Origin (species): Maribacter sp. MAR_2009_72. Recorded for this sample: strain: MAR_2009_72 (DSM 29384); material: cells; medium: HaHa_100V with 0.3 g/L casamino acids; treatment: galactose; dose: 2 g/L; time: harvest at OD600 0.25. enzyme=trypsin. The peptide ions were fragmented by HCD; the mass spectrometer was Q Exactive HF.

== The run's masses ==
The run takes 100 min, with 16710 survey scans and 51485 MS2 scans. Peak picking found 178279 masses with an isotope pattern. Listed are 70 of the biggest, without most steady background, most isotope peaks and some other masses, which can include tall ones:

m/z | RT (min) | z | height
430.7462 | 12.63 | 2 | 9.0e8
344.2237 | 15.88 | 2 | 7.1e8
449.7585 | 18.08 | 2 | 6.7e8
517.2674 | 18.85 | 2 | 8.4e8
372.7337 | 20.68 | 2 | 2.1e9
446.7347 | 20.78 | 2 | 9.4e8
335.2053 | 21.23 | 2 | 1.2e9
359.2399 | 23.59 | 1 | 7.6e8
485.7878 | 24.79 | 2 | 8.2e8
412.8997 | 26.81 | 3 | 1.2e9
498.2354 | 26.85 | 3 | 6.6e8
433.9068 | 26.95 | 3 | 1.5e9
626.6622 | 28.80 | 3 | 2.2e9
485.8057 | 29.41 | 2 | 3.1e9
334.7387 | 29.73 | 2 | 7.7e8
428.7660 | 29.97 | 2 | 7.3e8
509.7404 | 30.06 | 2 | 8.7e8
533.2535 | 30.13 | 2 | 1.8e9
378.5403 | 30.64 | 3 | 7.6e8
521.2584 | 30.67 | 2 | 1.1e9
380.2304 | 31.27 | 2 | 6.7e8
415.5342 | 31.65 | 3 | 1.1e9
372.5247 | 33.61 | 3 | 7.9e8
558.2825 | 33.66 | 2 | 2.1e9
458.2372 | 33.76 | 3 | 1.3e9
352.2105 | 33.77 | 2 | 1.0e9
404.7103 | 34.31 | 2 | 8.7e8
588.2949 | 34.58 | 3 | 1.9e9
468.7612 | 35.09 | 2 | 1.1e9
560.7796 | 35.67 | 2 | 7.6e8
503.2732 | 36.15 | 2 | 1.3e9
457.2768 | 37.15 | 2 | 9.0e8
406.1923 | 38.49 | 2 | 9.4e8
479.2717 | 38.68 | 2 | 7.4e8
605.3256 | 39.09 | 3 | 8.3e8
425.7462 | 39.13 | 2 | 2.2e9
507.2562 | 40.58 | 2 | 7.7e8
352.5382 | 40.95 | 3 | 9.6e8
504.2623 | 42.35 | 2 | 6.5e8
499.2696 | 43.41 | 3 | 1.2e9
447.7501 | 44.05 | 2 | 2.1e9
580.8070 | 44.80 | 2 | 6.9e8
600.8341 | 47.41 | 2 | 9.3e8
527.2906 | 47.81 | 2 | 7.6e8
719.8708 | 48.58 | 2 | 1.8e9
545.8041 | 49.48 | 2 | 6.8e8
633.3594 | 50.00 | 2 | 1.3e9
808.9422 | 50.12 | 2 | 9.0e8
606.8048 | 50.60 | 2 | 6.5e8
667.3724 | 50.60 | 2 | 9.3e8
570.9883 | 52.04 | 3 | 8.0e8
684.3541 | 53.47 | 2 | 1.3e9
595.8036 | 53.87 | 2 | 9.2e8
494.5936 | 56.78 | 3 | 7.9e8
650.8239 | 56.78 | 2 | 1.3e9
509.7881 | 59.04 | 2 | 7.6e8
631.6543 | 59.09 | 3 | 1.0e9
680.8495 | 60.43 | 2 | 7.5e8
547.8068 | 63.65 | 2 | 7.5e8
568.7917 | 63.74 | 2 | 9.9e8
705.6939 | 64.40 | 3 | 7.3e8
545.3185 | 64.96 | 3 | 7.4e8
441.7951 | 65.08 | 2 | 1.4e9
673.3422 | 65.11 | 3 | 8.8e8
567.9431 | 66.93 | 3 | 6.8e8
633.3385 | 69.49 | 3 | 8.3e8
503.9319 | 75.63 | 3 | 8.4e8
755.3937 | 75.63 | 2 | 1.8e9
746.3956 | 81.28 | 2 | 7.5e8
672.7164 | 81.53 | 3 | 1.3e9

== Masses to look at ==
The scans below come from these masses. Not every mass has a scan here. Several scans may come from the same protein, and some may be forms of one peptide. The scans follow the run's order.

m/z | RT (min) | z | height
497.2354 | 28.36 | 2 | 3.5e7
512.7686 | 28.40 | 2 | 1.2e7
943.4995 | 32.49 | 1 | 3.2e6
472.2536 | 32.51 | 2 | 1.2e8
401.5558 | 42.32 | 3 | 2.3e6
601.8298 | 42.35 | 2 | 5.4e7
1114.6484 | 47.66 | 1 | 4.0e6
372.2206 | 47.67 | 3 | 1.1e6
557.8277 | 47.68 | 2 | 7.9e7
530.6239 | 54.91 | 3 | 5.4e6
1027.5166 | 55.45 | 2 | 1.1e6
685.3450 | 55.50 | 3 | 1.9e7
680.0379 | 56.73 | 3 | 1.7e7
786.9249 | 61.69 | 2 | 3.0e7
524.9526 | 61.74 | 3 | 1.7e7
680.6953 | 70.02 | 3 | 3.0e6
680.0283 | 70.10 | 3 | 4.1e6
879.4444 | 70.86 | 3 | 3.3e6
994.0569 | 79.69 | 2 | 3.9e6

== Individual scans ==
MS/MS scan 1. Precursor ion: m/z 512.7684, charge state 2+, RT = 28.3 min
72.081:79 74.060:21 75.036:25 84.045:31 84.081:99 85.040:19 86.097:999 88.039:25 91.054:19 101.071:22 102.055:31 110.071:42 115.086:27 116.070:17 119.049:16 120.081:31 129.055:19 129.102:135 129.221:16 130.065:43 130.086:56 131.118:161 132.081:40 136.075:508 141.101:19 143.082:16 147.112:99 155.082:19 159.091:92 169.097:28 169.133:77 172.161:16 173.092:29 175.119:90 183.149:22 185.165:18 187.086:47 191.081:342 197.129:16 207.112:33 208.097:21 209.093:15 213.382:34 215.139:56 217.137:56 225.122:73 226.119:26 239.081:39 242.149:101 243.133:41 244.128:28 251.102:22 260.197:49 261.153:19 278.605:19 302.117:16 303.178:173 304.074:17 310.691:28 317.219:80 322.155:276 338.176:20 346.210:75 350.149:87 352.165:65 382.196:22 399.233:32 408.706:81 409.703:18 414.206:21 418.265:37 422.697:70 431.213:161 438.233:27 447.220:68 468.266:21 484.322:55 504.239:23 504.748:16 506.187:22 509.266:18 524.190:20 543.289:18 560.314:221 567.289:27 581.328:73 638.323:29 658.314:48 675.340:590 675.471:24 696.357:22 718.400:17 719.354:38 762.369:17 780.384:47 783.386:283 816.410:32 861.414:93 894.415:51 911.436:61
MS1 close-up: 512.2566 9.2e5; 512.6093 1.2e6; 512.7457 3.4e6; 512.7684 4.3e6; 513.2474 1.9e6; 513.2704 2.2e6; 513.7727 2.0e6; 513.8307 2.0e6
Peak annotations: y1+ +K 147.112; y2+ +I 260.197; y3+ +G 317.219; y4+ +T 418.265; y5+ +Y 581.328; y6+ +D 696.357; y7+ +S 783.386; b2+ +IQ 242.149; y1-H2O+ 129.102; y1-NH3+ 130.086; y8-NH3+ 894.415; y8-H2O++ 447.220; b2-NH3+ 225.122; imm. T 74.060; imm. Q-NH3 84.045; imm. K-NH3 84.081; imm. L/I 86.097; imm. D 88.039; imm. Q 101.071; imm. Y 136.075
Proposed sequence: IQSDYTGIK (prob. 0.99)

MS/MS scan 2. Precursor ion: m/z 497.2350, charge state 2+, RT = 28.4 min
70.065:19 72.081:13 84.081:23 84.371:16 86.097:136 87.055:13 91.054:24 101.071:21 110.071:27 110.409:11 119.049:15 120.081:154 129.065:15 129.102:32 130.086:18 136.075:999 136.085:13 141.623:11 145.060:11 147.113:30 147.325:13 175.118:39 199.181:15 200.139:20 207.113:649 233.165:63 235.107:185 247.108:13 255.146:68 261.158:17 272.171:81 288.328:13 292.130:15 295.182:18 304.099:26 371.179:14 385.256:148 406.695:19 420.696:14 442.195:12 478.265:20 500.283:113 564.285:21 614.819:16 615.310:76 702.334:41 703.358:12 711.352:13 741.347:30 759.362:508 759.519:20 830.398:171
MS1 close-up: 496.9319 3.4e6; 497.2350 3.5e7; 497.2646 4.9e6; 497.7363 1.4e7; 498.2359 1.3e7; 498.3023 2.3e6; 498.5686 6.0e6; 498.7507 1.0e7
Peak annotations: y1+ +R 175.118; y2+ +P 272.171; y3+ +L 385.256; y4+ +D 500.283; y5+ +D 615.310; y6+ +S 702.334; y7+ +G 759.362; y8+ +A 830.398; b2+ +YA 235.107; b3+ +G 292.130; y2-NH3+ 255.146; y7-H2O+ 741.347; y7-H2O++ 371.179; y8-H2O++ 406.695; a2+ 207.113; internal AG-CO 101.071; internal AG 129.065; internal GS 145.060; imm. P 70.065; imm. L/I 86.097; imm. Y 136.075
Proposed sequence: YAGSDDLPR (prob. 0.99)

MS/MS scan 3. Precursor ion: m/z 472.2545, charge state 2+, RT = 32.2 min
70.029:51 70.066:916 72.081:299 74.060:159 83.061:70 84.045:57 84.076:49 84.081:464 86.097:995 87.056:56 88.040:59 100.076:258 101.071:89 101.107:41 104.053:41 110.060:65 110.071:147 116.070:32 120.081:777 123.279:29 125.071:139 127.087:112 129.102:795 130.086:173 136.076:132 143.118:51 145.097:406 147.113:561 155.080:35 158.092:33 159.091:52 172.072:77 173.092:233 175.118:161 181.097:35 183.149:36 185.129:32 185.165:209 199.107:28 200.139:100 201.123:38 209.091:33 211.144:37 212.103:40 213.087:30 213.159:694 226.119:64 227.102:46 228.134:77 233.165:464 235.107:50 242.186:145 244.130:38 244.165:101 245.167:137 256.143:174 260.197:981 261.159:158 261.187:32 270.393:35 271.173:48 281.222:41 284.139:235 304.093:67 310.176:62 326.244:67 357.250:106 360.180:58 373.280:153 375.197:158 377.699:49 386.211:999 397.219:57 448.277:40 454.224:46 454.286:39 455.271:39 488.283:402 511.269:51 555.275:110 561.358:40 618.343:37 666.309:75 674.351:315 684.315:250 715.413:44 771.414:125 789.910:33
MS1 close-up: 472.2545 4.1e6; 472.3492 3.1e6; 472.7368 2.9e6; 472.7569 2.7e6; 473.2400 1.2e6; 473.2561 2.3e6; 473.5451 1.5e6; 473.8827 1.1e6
Peak annotations: y1+ +K 147.113; y2+ +N 261.159; y3+ +N 375.197; y4+ +L 488.283; y6+ +PW 771.414; y6++ 386.211; b2+ +AT 173.092; y1-H2O+ 129.102; y1-NH3+ 130.086; y2-NH3+ 244.130; y6-NH3++ 377.699; b2-H2O+ 155.080; a2+ 145.097; internal PWLN 511.269; imm. P 70.066; imm. T 74.060; imm. K-NH3 84.081; imm. L/I 86.097; imm. N 87.056; imm. K 101.107; imm. W 159.091
Proposed sequence: ATPWLNNK (prob. 0.95)

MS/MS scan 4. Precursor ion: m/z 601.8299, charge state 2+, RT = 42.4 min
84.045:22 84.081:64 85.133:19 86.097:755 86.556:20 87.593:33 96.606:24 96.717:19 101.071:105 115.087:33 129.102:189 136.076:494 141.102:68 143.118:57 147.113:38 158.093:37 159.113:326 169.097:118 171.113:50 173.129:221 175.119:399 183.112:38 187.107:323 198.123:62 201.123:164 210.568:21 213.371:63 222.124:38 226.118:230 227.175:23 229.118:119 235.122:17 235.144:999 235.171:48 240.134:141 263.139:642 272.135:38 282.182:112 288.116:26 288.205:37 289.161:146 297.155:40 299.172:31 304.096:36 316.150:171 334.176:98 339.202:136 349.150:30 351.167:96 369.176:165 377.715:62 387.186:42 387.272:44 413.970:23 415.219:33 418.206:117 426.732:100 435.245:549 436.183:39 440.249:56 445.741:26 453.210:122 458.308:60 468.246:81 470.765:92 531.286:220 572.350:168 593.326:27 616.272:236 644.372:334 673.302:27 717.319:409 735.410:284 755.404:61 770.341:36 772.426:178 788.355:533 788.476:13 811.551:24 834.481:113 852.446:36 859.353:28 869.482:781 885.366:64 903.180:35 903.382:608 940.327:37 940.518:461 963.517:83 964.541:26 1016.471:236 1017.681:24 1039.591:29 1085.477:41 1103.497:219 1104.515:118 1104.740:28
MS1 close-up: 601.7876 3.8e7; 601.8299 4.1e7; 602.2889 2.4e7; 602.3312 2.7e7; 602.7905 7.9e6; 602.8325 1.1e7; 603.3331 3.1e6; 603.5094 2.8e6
Peak annotations: y1+ +R 175.119; y2+ +N 289.161; y3+ +E 418.206; y4+ +L 531.286; y5+ +L 644.372; y6+ +Q 772.426; y7+ +P 869.482; y7++ 435.245; y8+ +A 940.518; y8++ 470.765; y9+ +V 1039.591; b2+ +YV 263.139; b3+ +A 334.176; y1-NH3+ 158.093; y2-NH3+ 272.135; y6-NH3+ 755.404; y6-H2O++ 377.715; y7-NH3+ 852.446; y7-NH3++ 426.732; a2+ 235.144; internal AP-CO 141.102; internal VA-CO 143.118; internal AP 169.097; internal VA 171.113; internal PQ-CO 198.123; internal PQ 226.118; internal LL 227.175; internal APQ 297.155; internal PQL 339.202; imm. E-H2O 84.045; imm. L/I 86.097; imm. Q 101.071; imm. Y 136.076
Proposed sequence: YVAPQLLENR (prob. 0.99)
Source protein: Long-chain acyl-CoA synthetase (SAMN05192540_3466, A0A1H4TGN9, Maribacter dokdonensis)
Likely interfering peptide: VSLDATYYDR [z=2] - b2+ 187.107; b4+ 415.219; y3+ 453.210; y4+ 616.272; y5+ 717.319; y6+ 788.355; y7+ 903.382; y8+ 1016.471; y9+ 1103.497

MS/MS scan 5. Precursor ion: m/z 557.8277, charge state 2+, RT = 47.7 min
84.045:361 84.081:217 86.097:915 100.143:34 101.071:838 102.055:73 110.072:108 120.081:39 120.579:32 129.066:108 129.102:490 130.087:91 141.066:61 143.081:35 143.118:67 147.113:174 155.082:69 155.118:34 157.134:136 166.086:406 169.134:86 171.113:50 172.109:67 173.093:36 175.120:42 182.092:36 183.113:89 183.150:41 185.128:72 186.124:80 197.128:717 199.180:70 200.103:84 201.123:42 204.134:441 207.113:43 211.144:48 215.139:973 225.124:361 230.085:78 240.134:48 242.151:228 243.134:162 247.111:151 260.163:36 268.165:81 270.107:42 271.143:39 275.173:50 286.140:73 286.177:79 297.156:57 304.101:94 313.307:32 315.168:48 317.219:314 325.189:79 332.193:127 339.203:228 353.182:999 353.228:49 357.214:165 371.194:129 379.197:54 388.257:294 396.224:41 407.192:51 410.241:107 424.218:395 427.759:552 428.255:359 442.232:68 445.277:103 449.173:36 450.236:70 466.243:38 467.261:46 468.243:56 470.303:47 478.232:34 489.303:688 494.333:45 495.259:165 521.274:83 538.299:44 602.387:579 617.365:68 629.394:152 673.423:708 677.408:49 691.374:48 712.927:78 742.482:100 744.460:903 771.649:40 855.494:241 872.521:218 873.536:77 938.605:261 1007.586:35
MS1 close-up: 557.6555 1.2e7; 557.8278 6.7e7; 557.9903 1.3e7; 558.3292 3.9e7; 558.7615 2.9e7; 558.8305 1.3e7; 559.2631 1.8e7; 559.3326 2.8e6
Peak annotations: y1+ +K 147.113; y2+ +G 204.134; y3+ +L 317.219; y4+ +A 388.257; y5+ +T 489.303; y6+ +I 602.387; y7+ +A 673.423; y8+ +A 744.460; y9+ +Q 872.521; b2+ +EL 243.134; b3+ +Q 371.194; b4+ +A 442.232; y1-H2O+ 129.102; y1-NH3+ 130.087; y2-H2O+ 186.124; y9-NH3+ 855.494; y9-H2O++ 427.759; y9-NH3++ 428.255; b2-H2O+ 225.124; b3-H2O+ 353.182; b4-H2O+ 424.218; b5-H2O+ 495.259; a1+ 102.055; a2+ 215.139; internal AA 143.081; internal LG-CO 143.118; internal TA-H2O 155.082; internal AI-CO 157.134; internal LG 171.113; internal QA-CO 172.109; internal TA 173.093; internal AI 185.128; internal QA 200.103; internal LQ 242.151; internal AIT-H2O 268.165; internal QAA 271.143; internal AIT 286.177; internal AAIT 357.214; imm. E-H2O 84.045; imm. K-NH3 84.081; imm. L/I 86.097; imm. Q 101.071
Proposed sequence: ELQAAITALGK (prob. 0.99)
Likely interfering peptide: VM[Oxidation]ATGEKPVLAILGGAK [z=3] - b2+ 247.111; y3+ 275.173; y4+ 332.193; y5+ 445.277; y7+ 629.394; y8+ 742.482; y10+ 938.605

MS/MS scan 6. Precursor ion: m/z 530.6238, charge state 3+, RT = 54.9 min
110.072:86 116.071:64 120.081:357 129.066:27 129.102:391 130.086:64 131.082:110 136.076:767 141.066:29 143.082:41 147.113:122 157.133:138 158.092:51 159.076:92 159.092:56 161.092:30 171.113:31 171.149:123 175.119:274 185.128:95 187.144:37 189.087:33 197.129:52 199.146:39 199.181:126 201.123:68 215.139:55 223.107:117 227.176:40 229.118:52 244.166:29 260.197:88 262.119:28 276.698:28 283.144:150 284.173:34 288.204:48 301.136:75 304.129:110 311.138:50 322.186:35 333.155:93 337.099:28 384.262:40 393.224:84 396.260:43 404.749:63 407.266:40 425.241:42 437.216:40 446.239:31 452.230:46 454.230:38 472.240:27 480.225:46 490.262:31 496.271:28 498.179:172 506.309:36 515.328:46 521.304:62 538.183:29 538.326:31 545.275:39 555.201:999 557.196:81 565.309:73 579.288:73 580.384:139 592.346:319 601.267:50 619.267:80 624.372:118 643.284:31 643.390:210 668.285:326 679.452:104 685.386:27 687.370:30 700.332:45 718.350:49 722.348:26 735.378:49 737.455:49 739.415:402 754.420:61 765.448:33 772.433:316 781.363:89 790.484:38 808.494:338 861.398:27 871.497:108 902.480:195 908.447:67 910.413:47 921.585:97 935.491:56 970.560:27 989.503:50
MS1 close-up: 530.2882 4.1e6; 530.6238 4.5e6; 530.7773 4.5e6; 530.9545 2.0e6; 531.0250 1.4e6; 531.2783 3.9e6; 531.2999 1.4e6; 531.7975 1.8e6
Peak annotations: y1+ +R 175.119; y2+ +I 288.204; y4+ +NL 515.328; y6+ +GA 643.390; y7+ +E 772.433; y8+ +V 871.497; y9+ +V 970.560; b2+ +LA 185.128; b5+ +DAT 472.240; b6+ +M[Oxidation] 619.267; b7+ +V 718.350; y1-NH3+ 158.092; y3-NH3+ 384.262; y7-H2O+ 754.420; b5-H2O+ 454.230; b6-H2O+ 601.267; b7-H2O+ 700.332; a2+ 157.133
Proposed sequence: LADATM[Oxidation]VVEGANLIR isolated at M+1 (prob. 0.90)

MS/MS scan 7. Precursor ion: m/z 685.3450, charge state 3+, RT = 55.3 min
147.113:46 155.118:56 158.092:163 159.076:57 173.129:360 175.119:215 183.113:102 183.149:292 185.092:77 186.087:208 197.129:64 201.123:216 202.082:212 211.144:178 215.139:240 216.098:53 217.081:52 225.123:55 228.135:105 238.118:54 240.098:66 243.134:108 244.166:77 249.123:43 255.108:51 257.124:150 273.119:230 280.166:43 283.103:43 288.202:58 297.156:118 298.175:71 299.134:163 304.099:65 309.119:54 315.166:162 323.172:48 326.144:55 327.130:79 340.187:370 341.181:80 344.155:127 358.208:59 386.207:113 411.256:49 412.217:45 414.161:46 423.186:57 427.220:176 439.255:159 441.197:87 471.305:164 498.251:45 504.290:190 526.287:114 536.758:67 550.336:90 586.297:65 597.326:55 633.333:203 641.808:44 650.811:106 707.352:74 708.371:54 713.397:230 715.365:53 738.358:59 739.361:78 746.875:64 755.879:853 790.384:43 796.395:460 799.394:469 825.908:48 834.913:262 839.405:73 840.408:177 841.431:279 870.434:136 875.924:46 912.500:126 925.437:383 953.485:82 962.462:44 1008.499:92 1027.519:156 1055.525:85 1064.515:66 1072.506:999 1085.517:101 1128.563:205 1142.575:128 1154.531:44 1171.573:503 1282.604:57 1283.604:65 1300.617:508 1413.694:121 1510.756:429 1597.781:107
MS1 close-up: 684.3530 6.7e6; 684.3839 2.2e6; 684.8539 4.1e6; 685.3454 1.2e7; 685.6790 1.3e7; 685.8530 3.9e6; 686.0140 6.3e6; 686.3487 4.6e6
Peak annotations: y1+ +R 175.119; y4+ +SNK 504.290; y5+ +E 633.333; y6+ +Y 796.395; y7+ +E 925.437; y8+ +F 1072.506; y8++ 536.758; y9+ +V 1171.573; y10+ +E 1300.617; y10++ 650.811; y11+ +I 1413.694; y11++ 707.352; y12+ +P 1510.756; y12++ 755.879; y13+ +S 1597.781; y13++ 799.394; y14++ +A 834.913; y15++ +A 870.434; b2+ +LS 201.123; b3+ +N 315.166; b4+ +A 386.207; y1-NH3+ 158.092; y10-H2O+ 1282.604; y10-H2O++ 641.808; y12-H2O++ 746.875; y13-H2O++ 790.384; y14-H2O++ 825.908; y17-NH3++ 962.462; b2-H2O+ 183.113; b3-H2O+ 297.156; a2+ 173.129; a4+ 358.208; internal AS 159.076; internal PI-CO 183.149; internal SP 185.092; internal NA 186.087; internal SN 202.082; internal PI 211.144; internal ES 217.081; internal SNA-H2O 255.108; internal NAA 257.124; internal SNA 273.119; internal SPI-H2O 280.166; internal SPI 298.175; internal PIE 340.187; internal SNAA 344.155; internal SPIE 427.220; internal PIEV 439.255; internal PIEVFE 715.365; y10-H2O+ M+1 1283.604
Proposed sequence: LSNAASPIEVFEYESNKR (prob. 0.99)
Likely interfering peptide: ELTDAQYYVLR [z=2] - b2+ 243.134; y2+ 288.202; y4+ 550.336; y5+ 713.397; y7+ 912.500; y8+ 1027.519; y9+ 1128.563

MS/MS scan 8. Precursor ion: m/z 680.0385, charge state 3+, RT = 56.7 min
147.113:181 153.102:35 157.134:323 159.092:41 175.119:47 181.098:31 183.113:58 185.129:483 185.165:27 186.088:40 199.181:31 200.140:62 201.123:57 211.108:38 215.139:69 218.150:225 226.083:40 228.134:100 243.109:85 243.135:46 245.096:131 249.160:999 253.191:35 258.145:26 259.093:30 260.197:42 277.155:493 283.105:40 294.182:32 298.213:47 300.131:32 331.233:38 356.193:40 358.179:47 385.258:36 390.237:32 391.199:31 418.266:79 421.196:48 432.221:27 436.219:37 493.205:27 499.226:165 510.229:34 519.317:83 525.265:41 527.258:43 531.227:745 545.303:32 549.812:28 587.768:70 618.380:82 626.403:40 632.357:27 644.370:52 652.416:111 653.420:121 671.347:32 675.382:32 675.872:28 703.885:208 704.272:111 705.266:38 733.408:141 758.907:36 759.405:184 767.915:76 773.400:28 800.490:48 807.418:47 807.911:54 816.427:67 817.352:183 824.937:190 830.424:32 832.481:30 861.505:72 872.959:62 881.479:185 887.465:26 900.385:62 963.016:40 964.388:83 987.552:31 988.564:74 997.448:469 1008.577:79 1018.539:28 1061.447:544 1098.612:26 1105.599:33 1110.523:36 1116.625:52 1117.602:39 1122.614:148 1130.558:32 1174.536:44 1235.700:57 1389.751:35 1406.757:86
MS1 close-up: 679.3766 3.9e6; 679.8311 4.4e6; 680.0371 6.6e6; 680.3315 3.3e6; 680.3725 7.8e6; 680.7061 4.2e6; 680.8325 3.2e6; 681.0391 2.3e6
Peak annotations: y1+ +K 147.113; y2+ +A 218.150; y3+ +I 331.233; y4+ +S 418.266; y5+ +T 519.317; y6+ +V 618.380; y7+ +D 733.408; y8+ +K 861.505; y9+ +F 1008.577; y10+ +N 1122.614; y11+ +L 1235.700; y12++ +N 675.382; y13+ +G 1406.757; y13++ 703.885; y14++ +Q 767.915; y15++ +N 824.937; y16++ +L 881.479; y17++ +Y 963.016; b2+ +LY 277.155; b3+ +L 390.237; y2-H2O+ 200.140; y2-NH3+ 201.123; y10-NH3+ 1105.599; y14-H2O++ 758.907; y14-NH3++ 759.405; y15-NH3++ 816.427; y16-NH3++ 872.959; b6-H2O+ 671.347; a2+ 249.160; internal IA-CO 157.134; internal IA 185.129; internal QG 186.088; internal LN 228.134; internal NQ 243.109; internal NQG 300.131; internal LNQ 356.193; internal YLN 391.199
Proposed sequence: LYLNQGNLNFKDVTSIAK (prob. 0.99)

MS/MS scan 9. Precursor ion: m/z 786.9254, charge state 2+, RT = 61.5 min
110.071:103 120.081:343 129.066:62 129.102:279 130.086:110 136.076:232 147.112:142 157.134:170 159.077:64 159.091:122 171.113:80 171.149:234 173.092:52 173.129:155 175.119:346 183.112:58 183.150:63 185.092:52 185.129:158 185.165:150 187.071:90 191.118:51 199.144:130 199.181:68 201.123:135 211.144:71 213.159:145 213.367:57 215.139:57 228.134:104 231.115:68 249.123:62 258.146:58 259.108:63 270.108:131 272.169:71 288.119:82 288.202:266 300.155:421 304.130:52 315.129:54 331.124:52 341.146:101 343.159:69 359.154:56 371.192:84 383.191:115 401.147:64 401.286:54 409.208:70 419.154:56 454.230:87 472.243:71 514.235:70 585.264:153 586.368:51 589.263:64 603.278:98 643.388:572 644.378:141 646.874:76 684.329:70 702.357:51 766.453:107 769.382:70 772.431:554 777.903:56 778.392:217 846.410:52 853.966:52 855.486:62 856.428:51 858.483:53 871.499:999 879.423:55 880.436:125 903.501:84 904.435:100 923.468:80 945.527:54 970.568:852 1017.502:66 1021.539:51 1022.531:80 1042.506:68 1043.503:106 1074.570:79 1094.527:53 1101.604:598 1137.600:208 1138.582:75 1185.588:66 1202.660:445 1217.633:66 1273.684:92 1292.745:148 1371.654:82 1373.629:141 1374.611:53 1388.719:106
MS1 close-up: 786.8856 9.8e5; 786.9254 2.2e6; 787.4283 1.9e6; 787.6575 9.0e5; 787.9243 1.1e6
Peak annotations: y1+ +R 175.119; y2+ +I 288.202; y3+ +L 401.286; y5+ +AN 586.368; y6+ +G 643.388; y7+ +E 772.431; y8+ +V 871.499; y9+ +V 970.568; y10+ +M 1101.604; y11+ +T 1202.660; y12+ +A 1273.684; y13+ +D 1388.719; b2+ +LA 185.129; b3+ +D 300.155; b4+ +A 371.192; b5+ +T 472.243; b6+ +M 603.278; b7+ +V 702.357; b5-H2O+ 454.230; b6-H2O+ 585.264; b7-H2O+ 684.329; a2+ 157.134; internal GA 129.066; internal AD-CO 159.077; internal VV-CO 171.149; internal AT 173.092; internal AD 187.071; internal VV 199.144; internal NL 228.134; internal MV 231.115; internal DAT-H2O 270.108; internal DAT 288.119; internal ATM 304.130; internal ADAT 359.154
Proposed sequence: LADATMVVEGANLIR (prob. 0.99)

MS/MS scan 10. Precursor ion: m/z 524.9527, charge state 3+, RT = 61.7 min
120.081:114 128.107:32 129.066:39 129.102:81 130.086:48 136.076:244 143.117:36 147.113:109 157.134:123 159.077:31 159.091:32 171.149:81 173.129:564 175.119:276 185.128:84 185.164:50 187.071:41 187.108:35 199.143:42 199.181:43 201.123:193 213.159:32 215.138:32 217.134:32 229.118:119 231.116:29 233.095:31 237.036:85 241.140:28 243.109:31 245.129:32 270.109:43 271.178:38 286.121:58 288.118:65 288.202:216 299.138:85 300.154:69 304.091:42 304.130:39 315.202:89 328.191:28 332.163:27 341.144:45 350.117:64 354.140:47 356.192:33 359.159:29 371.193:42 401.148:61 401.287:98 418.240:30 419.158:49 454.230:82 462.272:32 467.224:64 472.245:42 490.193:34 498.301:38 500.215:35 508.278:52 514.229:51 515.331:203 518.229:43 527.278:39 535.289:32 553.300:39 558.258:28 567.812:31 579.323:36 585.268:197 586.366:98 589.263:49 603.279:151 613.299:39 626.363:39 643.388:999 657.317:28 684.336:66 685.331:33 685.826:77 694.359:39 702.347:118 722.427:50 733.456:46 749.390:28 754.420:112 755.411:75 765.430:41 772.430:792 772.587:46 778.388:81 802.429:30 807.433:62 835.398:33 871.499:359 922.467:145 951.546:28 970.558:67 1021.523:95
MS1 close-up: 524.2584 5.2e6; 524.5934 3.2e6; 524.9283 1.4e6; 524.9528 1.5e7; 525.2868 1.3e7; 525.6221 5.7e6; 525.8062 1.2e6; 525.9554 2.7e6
The same neutral mass as scan 9, at another charge and at about the same time. The peaks in common include scan 9's y1+, y2+, y3+, y5+, y6+, y7+, y8+ and y9+.
Peak annotations: y1+ +R 175.119; y2+ +I 288.202; y3+ +L 401.287; y4+ +N 515.331; y5+ +A 586.366; y6+ +G 643.388; y7+ +E 772.430; y8+ +V 871.499; y9+ +V 970.558; b2+ +LA 185.128; b3+ +D 300.154; b4+ +A 371.193; b5+ +T 472.245; b6+ +M 603.279; b7+ +V 702.347; y2-NH3+ 271.178; y4-NH3+ 498.301; y6-NH3+ 626.363; y7-H2O+ 754.420; b5-H2O+ 454.230; b6-H2O+ 585.268; b7-H2O+ 684.336; a2+ 157.134; internal GA 129.066; internal AD-CO 159.077; internal VV-CO 171.149; internal AD 187.071; internal VV 199.143; internal VE-CO 201.123; internal VE 229.118; internal MV 231.116; internal TM 233.095; internal GAN 243.109; internal DAT-H2O 270.109; internal ATM-H2O 286.121; internal DAT 288.118; internal ATM 304.130; internal TMV 332.163; internal GANL 356.192; internal ADAT 359.159; internal DATM 419.158
Proposed sequence: LADATMVVEGANLIR (prob. 0.99)

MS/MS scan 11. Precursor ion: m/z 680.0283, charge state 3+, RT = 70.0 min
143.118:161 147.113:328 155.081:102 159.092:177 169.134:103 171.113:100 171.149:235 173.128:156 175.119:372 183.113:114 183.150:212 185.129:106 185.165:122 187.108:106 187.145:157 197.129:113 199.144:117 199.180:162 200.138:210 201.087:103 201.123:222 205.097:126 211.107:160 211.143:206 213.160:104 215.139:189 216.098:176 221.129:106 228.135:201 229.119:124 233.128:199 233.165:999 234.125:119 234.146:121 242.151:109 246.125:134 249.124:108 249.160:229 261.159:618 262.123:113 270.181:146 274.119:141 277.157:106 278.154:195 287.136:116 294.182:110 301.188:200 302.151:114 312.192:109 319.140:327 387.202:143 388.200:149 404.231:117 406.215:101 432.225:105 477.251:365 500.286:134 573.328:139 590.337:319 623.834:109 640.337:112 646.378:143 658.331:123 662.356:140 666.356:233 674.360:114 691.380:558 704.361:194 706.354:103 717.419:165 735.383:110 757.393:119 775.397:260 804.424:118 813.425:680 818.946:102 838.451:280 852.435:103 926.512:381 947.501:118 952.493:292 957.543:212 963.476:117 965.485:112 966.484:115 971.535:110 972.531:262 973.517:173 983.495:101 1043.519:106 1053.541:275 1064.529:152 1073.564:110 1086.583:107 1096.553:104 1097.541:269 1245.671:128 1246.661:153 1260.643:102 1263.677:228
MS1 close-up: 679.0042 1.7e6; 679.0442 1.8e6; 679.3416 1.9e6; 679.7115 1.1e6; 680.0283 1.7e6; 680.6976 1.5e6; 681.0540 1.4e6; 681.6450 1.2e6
Peak annotations: y1+ +K 147.113; y2+ +M 278.154; y3+ +Q 406.215; y4+ +A 477.251; y5+ +I 590.337; y6+ +T 691.380; y7+ +F 838.451; y8+ +N 952.493; y9+ +T 1053.541; y11+ +PL 1263.677; b2+ +FL 261.159; b7+ 704.361; b8+ +A 775.397; b11+ +PLT 1086.583; y3-H2O+ 388.200; y11-H2O+ 1245.671; y11-NH3+ 1246.661; y11-NH3++ 623.834; b8-H2O+ 757.393; a2+ 233.165; prec-NH3+++ 674.360; internal GAS 216.098; internal VGA 228.135; internal LVG 270.181; internal PLT-H2O 294.182; internal PLT 312.192
Proposed sequence: FLVGASEAPLTNFTIAQMK (prob. 0.99)
Source protein: 3-oxoacyl-(Acyl-carrier-protein) synthase (SAMN05192545_3709, A0ABY0UZ63, Maribacter dokdonensis)

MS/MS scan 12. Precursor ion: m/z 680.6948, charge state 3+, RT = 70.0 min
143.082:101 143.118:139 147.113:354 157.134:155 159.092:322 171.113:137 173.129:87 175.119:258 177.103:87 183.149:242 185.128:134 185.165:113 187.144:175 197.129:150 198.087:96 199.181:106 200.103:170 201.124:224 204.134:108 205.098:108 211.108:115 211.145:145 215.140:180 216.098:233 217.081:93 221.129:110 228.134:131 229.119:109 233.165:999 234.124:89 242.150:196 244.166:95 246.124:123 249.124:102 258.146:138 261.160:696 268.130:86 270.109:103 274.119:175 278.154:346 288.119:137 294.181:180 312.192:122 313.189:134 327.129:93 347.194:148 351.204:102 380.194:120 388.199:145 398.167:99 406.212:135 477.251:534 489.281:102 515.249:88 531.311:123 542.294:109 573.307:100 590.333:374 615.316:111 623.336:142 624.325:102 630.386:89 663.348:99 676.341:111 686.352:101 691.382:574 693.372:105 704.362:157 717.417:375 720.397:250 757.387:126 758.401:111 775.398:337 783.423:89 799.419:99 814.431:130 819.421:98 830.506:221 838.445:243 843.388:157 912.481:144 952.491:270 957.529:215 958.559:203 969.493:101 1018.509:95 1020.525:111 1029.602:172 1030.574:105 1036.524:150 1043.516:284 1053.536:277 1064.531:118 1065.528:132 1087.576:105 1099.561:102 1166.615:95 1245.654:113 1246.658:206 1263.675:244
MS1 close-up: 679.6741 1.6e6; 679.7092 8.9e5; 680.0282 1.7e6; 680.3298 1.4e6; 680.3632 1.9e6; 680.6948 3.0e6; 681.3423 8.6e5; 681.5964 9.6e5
Peak annotations: y1+ +K 147.113; y2+ +M 278.154; y3+ +Q 406.212; y4+ +A 477.251; y5+ +I 590.333; y6+ +T 691.382; y7+ +F 838.445; y8+ +N 952.491; y9+ +T 1053.536; y10+ +L 1166.615; y11+ +P 1263.675; b2+ +FL 261.160; b7+ 704.362; b8+ +A 775.398; y3-H2O+ 388.199; y5-NH3+ 573.307; y11-NH3+ 1246.658; y11-H2O++ 623.336; b7-H2O+ 686.352; b8-H2O+ 757.387; a2+ 233.165; internal GAS-H2O 198.087; internal GAS 216.098; internal VGA 228.134; internal ASE-H2O 270.109; internal ASE 288.119; internal PLT-H2O 294.181; internal PLT 312.192; internal IAQ 313.189
Proposed sequence: FLVGASEAPLTNFTIAQMK isolated at M+2 (prob. 0.99)
Source protein: 3-oxoacyl-(Acyl-carrier-protein) synthase (SAMN05192545_3709, A0ABY0UZ63, Maribacter dokdonensis)

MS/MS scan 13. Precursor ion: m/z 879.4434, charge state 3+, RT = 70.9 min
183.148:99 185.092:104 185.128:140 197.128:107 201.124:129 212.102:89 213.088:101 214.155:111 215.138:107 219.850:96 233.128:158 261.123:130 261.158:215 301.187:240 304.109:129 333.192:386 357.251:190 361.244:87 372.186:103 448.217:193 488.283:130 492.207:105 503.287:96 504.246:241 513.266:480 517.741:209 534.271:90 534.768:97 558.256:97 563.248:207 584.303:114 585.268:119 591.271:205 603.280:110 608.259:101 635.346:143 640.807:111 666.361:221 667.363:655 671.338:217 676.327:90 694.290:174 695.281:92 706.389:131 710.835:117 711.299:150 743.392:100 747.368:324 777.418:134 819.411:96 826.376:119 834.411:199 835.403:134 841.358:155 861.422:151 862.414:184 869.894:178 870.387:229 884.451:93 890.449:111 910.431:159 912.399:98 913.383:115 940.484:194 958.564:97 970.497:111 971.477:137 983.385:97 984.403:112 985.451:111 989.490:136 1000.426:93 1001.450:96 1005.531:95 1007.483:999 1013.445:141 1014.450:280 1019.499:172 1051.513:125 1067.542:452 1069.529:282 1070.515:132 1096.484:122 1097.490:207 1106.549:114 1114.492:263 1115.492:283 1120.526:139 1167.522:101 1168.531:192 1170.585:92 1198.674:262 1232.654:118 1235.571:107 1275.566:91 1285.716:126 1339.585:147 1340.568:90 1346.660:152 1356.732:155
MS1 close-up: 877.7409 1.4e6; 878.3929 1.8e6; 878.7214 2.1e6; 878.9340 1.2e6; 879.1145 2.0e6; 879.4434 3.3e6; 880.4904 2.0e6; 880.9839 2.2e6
Peak annotations: y3+ +GPK 301.187; y5+ +PD 513.266; y6+ +A 584.303; y7+ +Y 747.368; y8+ +Y 910.431; y9+ +P 1007.483; y9++ 504.246; y10+ +V 1106.549; b2+ +IA 185.128; b6+ 603.280; b6-H2O+ 585.268; b13-H2O++ 671.338
Proposed sequence: IATAMDIATEKVDGLVPYYAPDGPK isolated at M+1 (prob. 0.90)

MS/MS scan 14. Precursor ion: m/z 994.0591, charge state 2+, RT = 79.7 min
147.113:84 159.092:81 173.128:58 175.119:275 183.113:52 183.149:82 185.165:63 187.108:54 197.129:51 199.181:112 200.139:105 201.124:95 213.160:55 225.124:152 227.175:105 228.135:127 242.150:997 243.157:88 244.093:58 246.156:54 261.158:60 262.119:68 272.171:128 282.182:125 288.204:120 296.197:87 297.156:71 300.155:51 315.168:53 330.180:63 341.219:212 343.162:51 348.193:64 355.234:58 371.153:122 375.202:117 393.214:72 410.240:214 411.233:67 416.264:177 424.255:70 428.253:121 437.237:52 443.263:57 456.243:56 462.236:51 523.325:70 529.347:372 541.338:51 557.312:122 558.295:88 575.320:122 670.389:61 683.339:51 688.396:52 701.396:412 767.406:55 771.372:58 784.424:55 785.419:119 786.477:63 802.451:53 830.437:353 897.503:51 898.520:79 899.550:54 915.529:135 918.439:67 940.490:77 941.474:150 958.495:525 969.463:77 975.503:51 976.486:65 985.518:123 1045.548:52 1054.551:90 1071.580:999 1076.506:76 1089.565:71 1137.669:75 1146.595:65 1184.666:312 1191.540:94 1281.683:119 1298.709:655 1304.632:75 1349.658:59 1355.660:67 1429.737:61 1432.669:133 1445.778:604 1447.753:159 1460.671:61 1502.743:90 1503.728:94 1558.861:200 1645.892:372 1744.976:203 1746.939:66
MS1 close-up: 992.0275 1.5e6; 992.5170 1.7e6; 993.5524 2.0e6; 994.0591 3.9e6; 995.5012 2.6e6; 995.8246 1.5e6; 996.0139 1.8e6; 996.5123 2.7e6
Peak annotations: y1+ +R 175.119; y2+ +I 288.204; y3+ +Q 416.264; y4+ +I 529.347; y6+ +GD 701.396; y7+ +E 830.437; y8+ +Q 958.495; y9+ +L 1071.580; y10+ +I 1184.666; y11+ +N 1298.709; y12+ +F 1445.778; y13+ +L 1558.861; y14+ +S 1645.892; y15+ +V 1744.976; b2+ +IQ 242.150; b3+ +V 341.219; b4+ +S 428.253; b5+ +L 541.338; b7+ +FN 802.451; b8+ +I 915.529; y8-H2O+ 940.490; y8-NH3+ 941.474; y9-NH3+ 1054.551; y11-NH3+ 1281.683; b2-NH3+ 225.124; b4-H2O+ 410.240; b5-H2O+ 523.325; b6-H2O+ 670.389; b7-NH3+ 785.419; internal SL-CO 173.128; internal SL-H2O 183.113; internal VS 187.108; internal IL-CO 199.181; internal QV-CO 200.139; internal SL 201.124; internal IL 227.175; internal QV 228.135; internal LF 261.158; internal FN 262.119; internal QVS-H2O 297.156; internal QVS 315.168; internal SLF-H2O 330.180; internal SLF 348.193; internal ILQ 355.234; internal LFN 375.202; internal SLFN 462.236
Proposed sequence: IQVSLFNILQEGDIQIR isolated at M+1 (prob. 0.99)

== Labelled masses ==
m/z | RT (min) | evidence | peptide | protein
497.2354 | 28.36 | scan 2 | YAGSDDLPR | -
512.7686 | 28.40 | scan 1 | IQSDYTGIK | -
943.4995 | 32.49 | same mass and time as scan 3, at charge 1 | ATPWLNNK | -
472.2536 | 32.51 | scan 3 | ATPWLNNK | -
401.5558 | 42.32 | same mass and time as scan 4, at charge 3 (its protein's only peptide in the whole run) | YVAPQLLENR | Long-chain acyl-CoA synthetase (A0A1H4TGN9) (rests on one peptide)
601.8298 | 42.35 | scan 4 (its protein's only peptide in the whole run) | YVAPQLLENR | Long-chain acyl-CoA synthetase (A0A1H4TGN9) (rests on one peptide)
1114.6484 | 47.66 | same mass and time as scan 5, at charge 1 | ELQAAITALGK | -
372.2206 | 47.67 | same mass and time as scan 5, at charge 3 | ELQAAITALGK | -
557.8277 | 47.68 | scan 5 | ELQAAITALGK | -
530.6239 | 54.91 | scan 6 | LADATM[Oxidation]VVEGANLIR isolated at M+1 | -
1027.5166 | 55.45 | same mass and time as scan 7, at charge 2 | LSNAASPIEVFEYESNKR | -
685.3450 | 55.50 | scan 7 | LSNAASPIEVFEYESNKR | -
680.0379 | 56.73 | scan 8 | LYLNQGNLNFKDVTSIAK | -
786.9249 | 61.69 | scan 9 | LADATMVVEGANLIR | -
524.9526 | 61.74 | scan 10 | LADATMVVEGANLIR | -
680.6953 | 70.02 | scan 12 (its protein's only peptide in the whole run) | FLVGASEAPLTNFTIAQMK isolated at M+2 | 3-oxoacyl-(Acyl-carrier-protein) synthase (A0ABY0UZ63) (rests on one peptide)
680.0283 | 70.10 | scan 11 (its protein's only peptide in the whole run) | FLVGASEAPLTNFTIAQMK | 3-oxoacyl-(Acyl-carrier-protein) synthase (A0ABY0UZ63) (rests on one peptide)
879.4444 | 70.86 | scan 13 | IATAMDIATEKVDGLVPYYAPDGPK isolated at M+1 | -
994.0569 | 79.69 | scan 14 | IQVSLFNILQEGDIQIR isolated at M+1 | -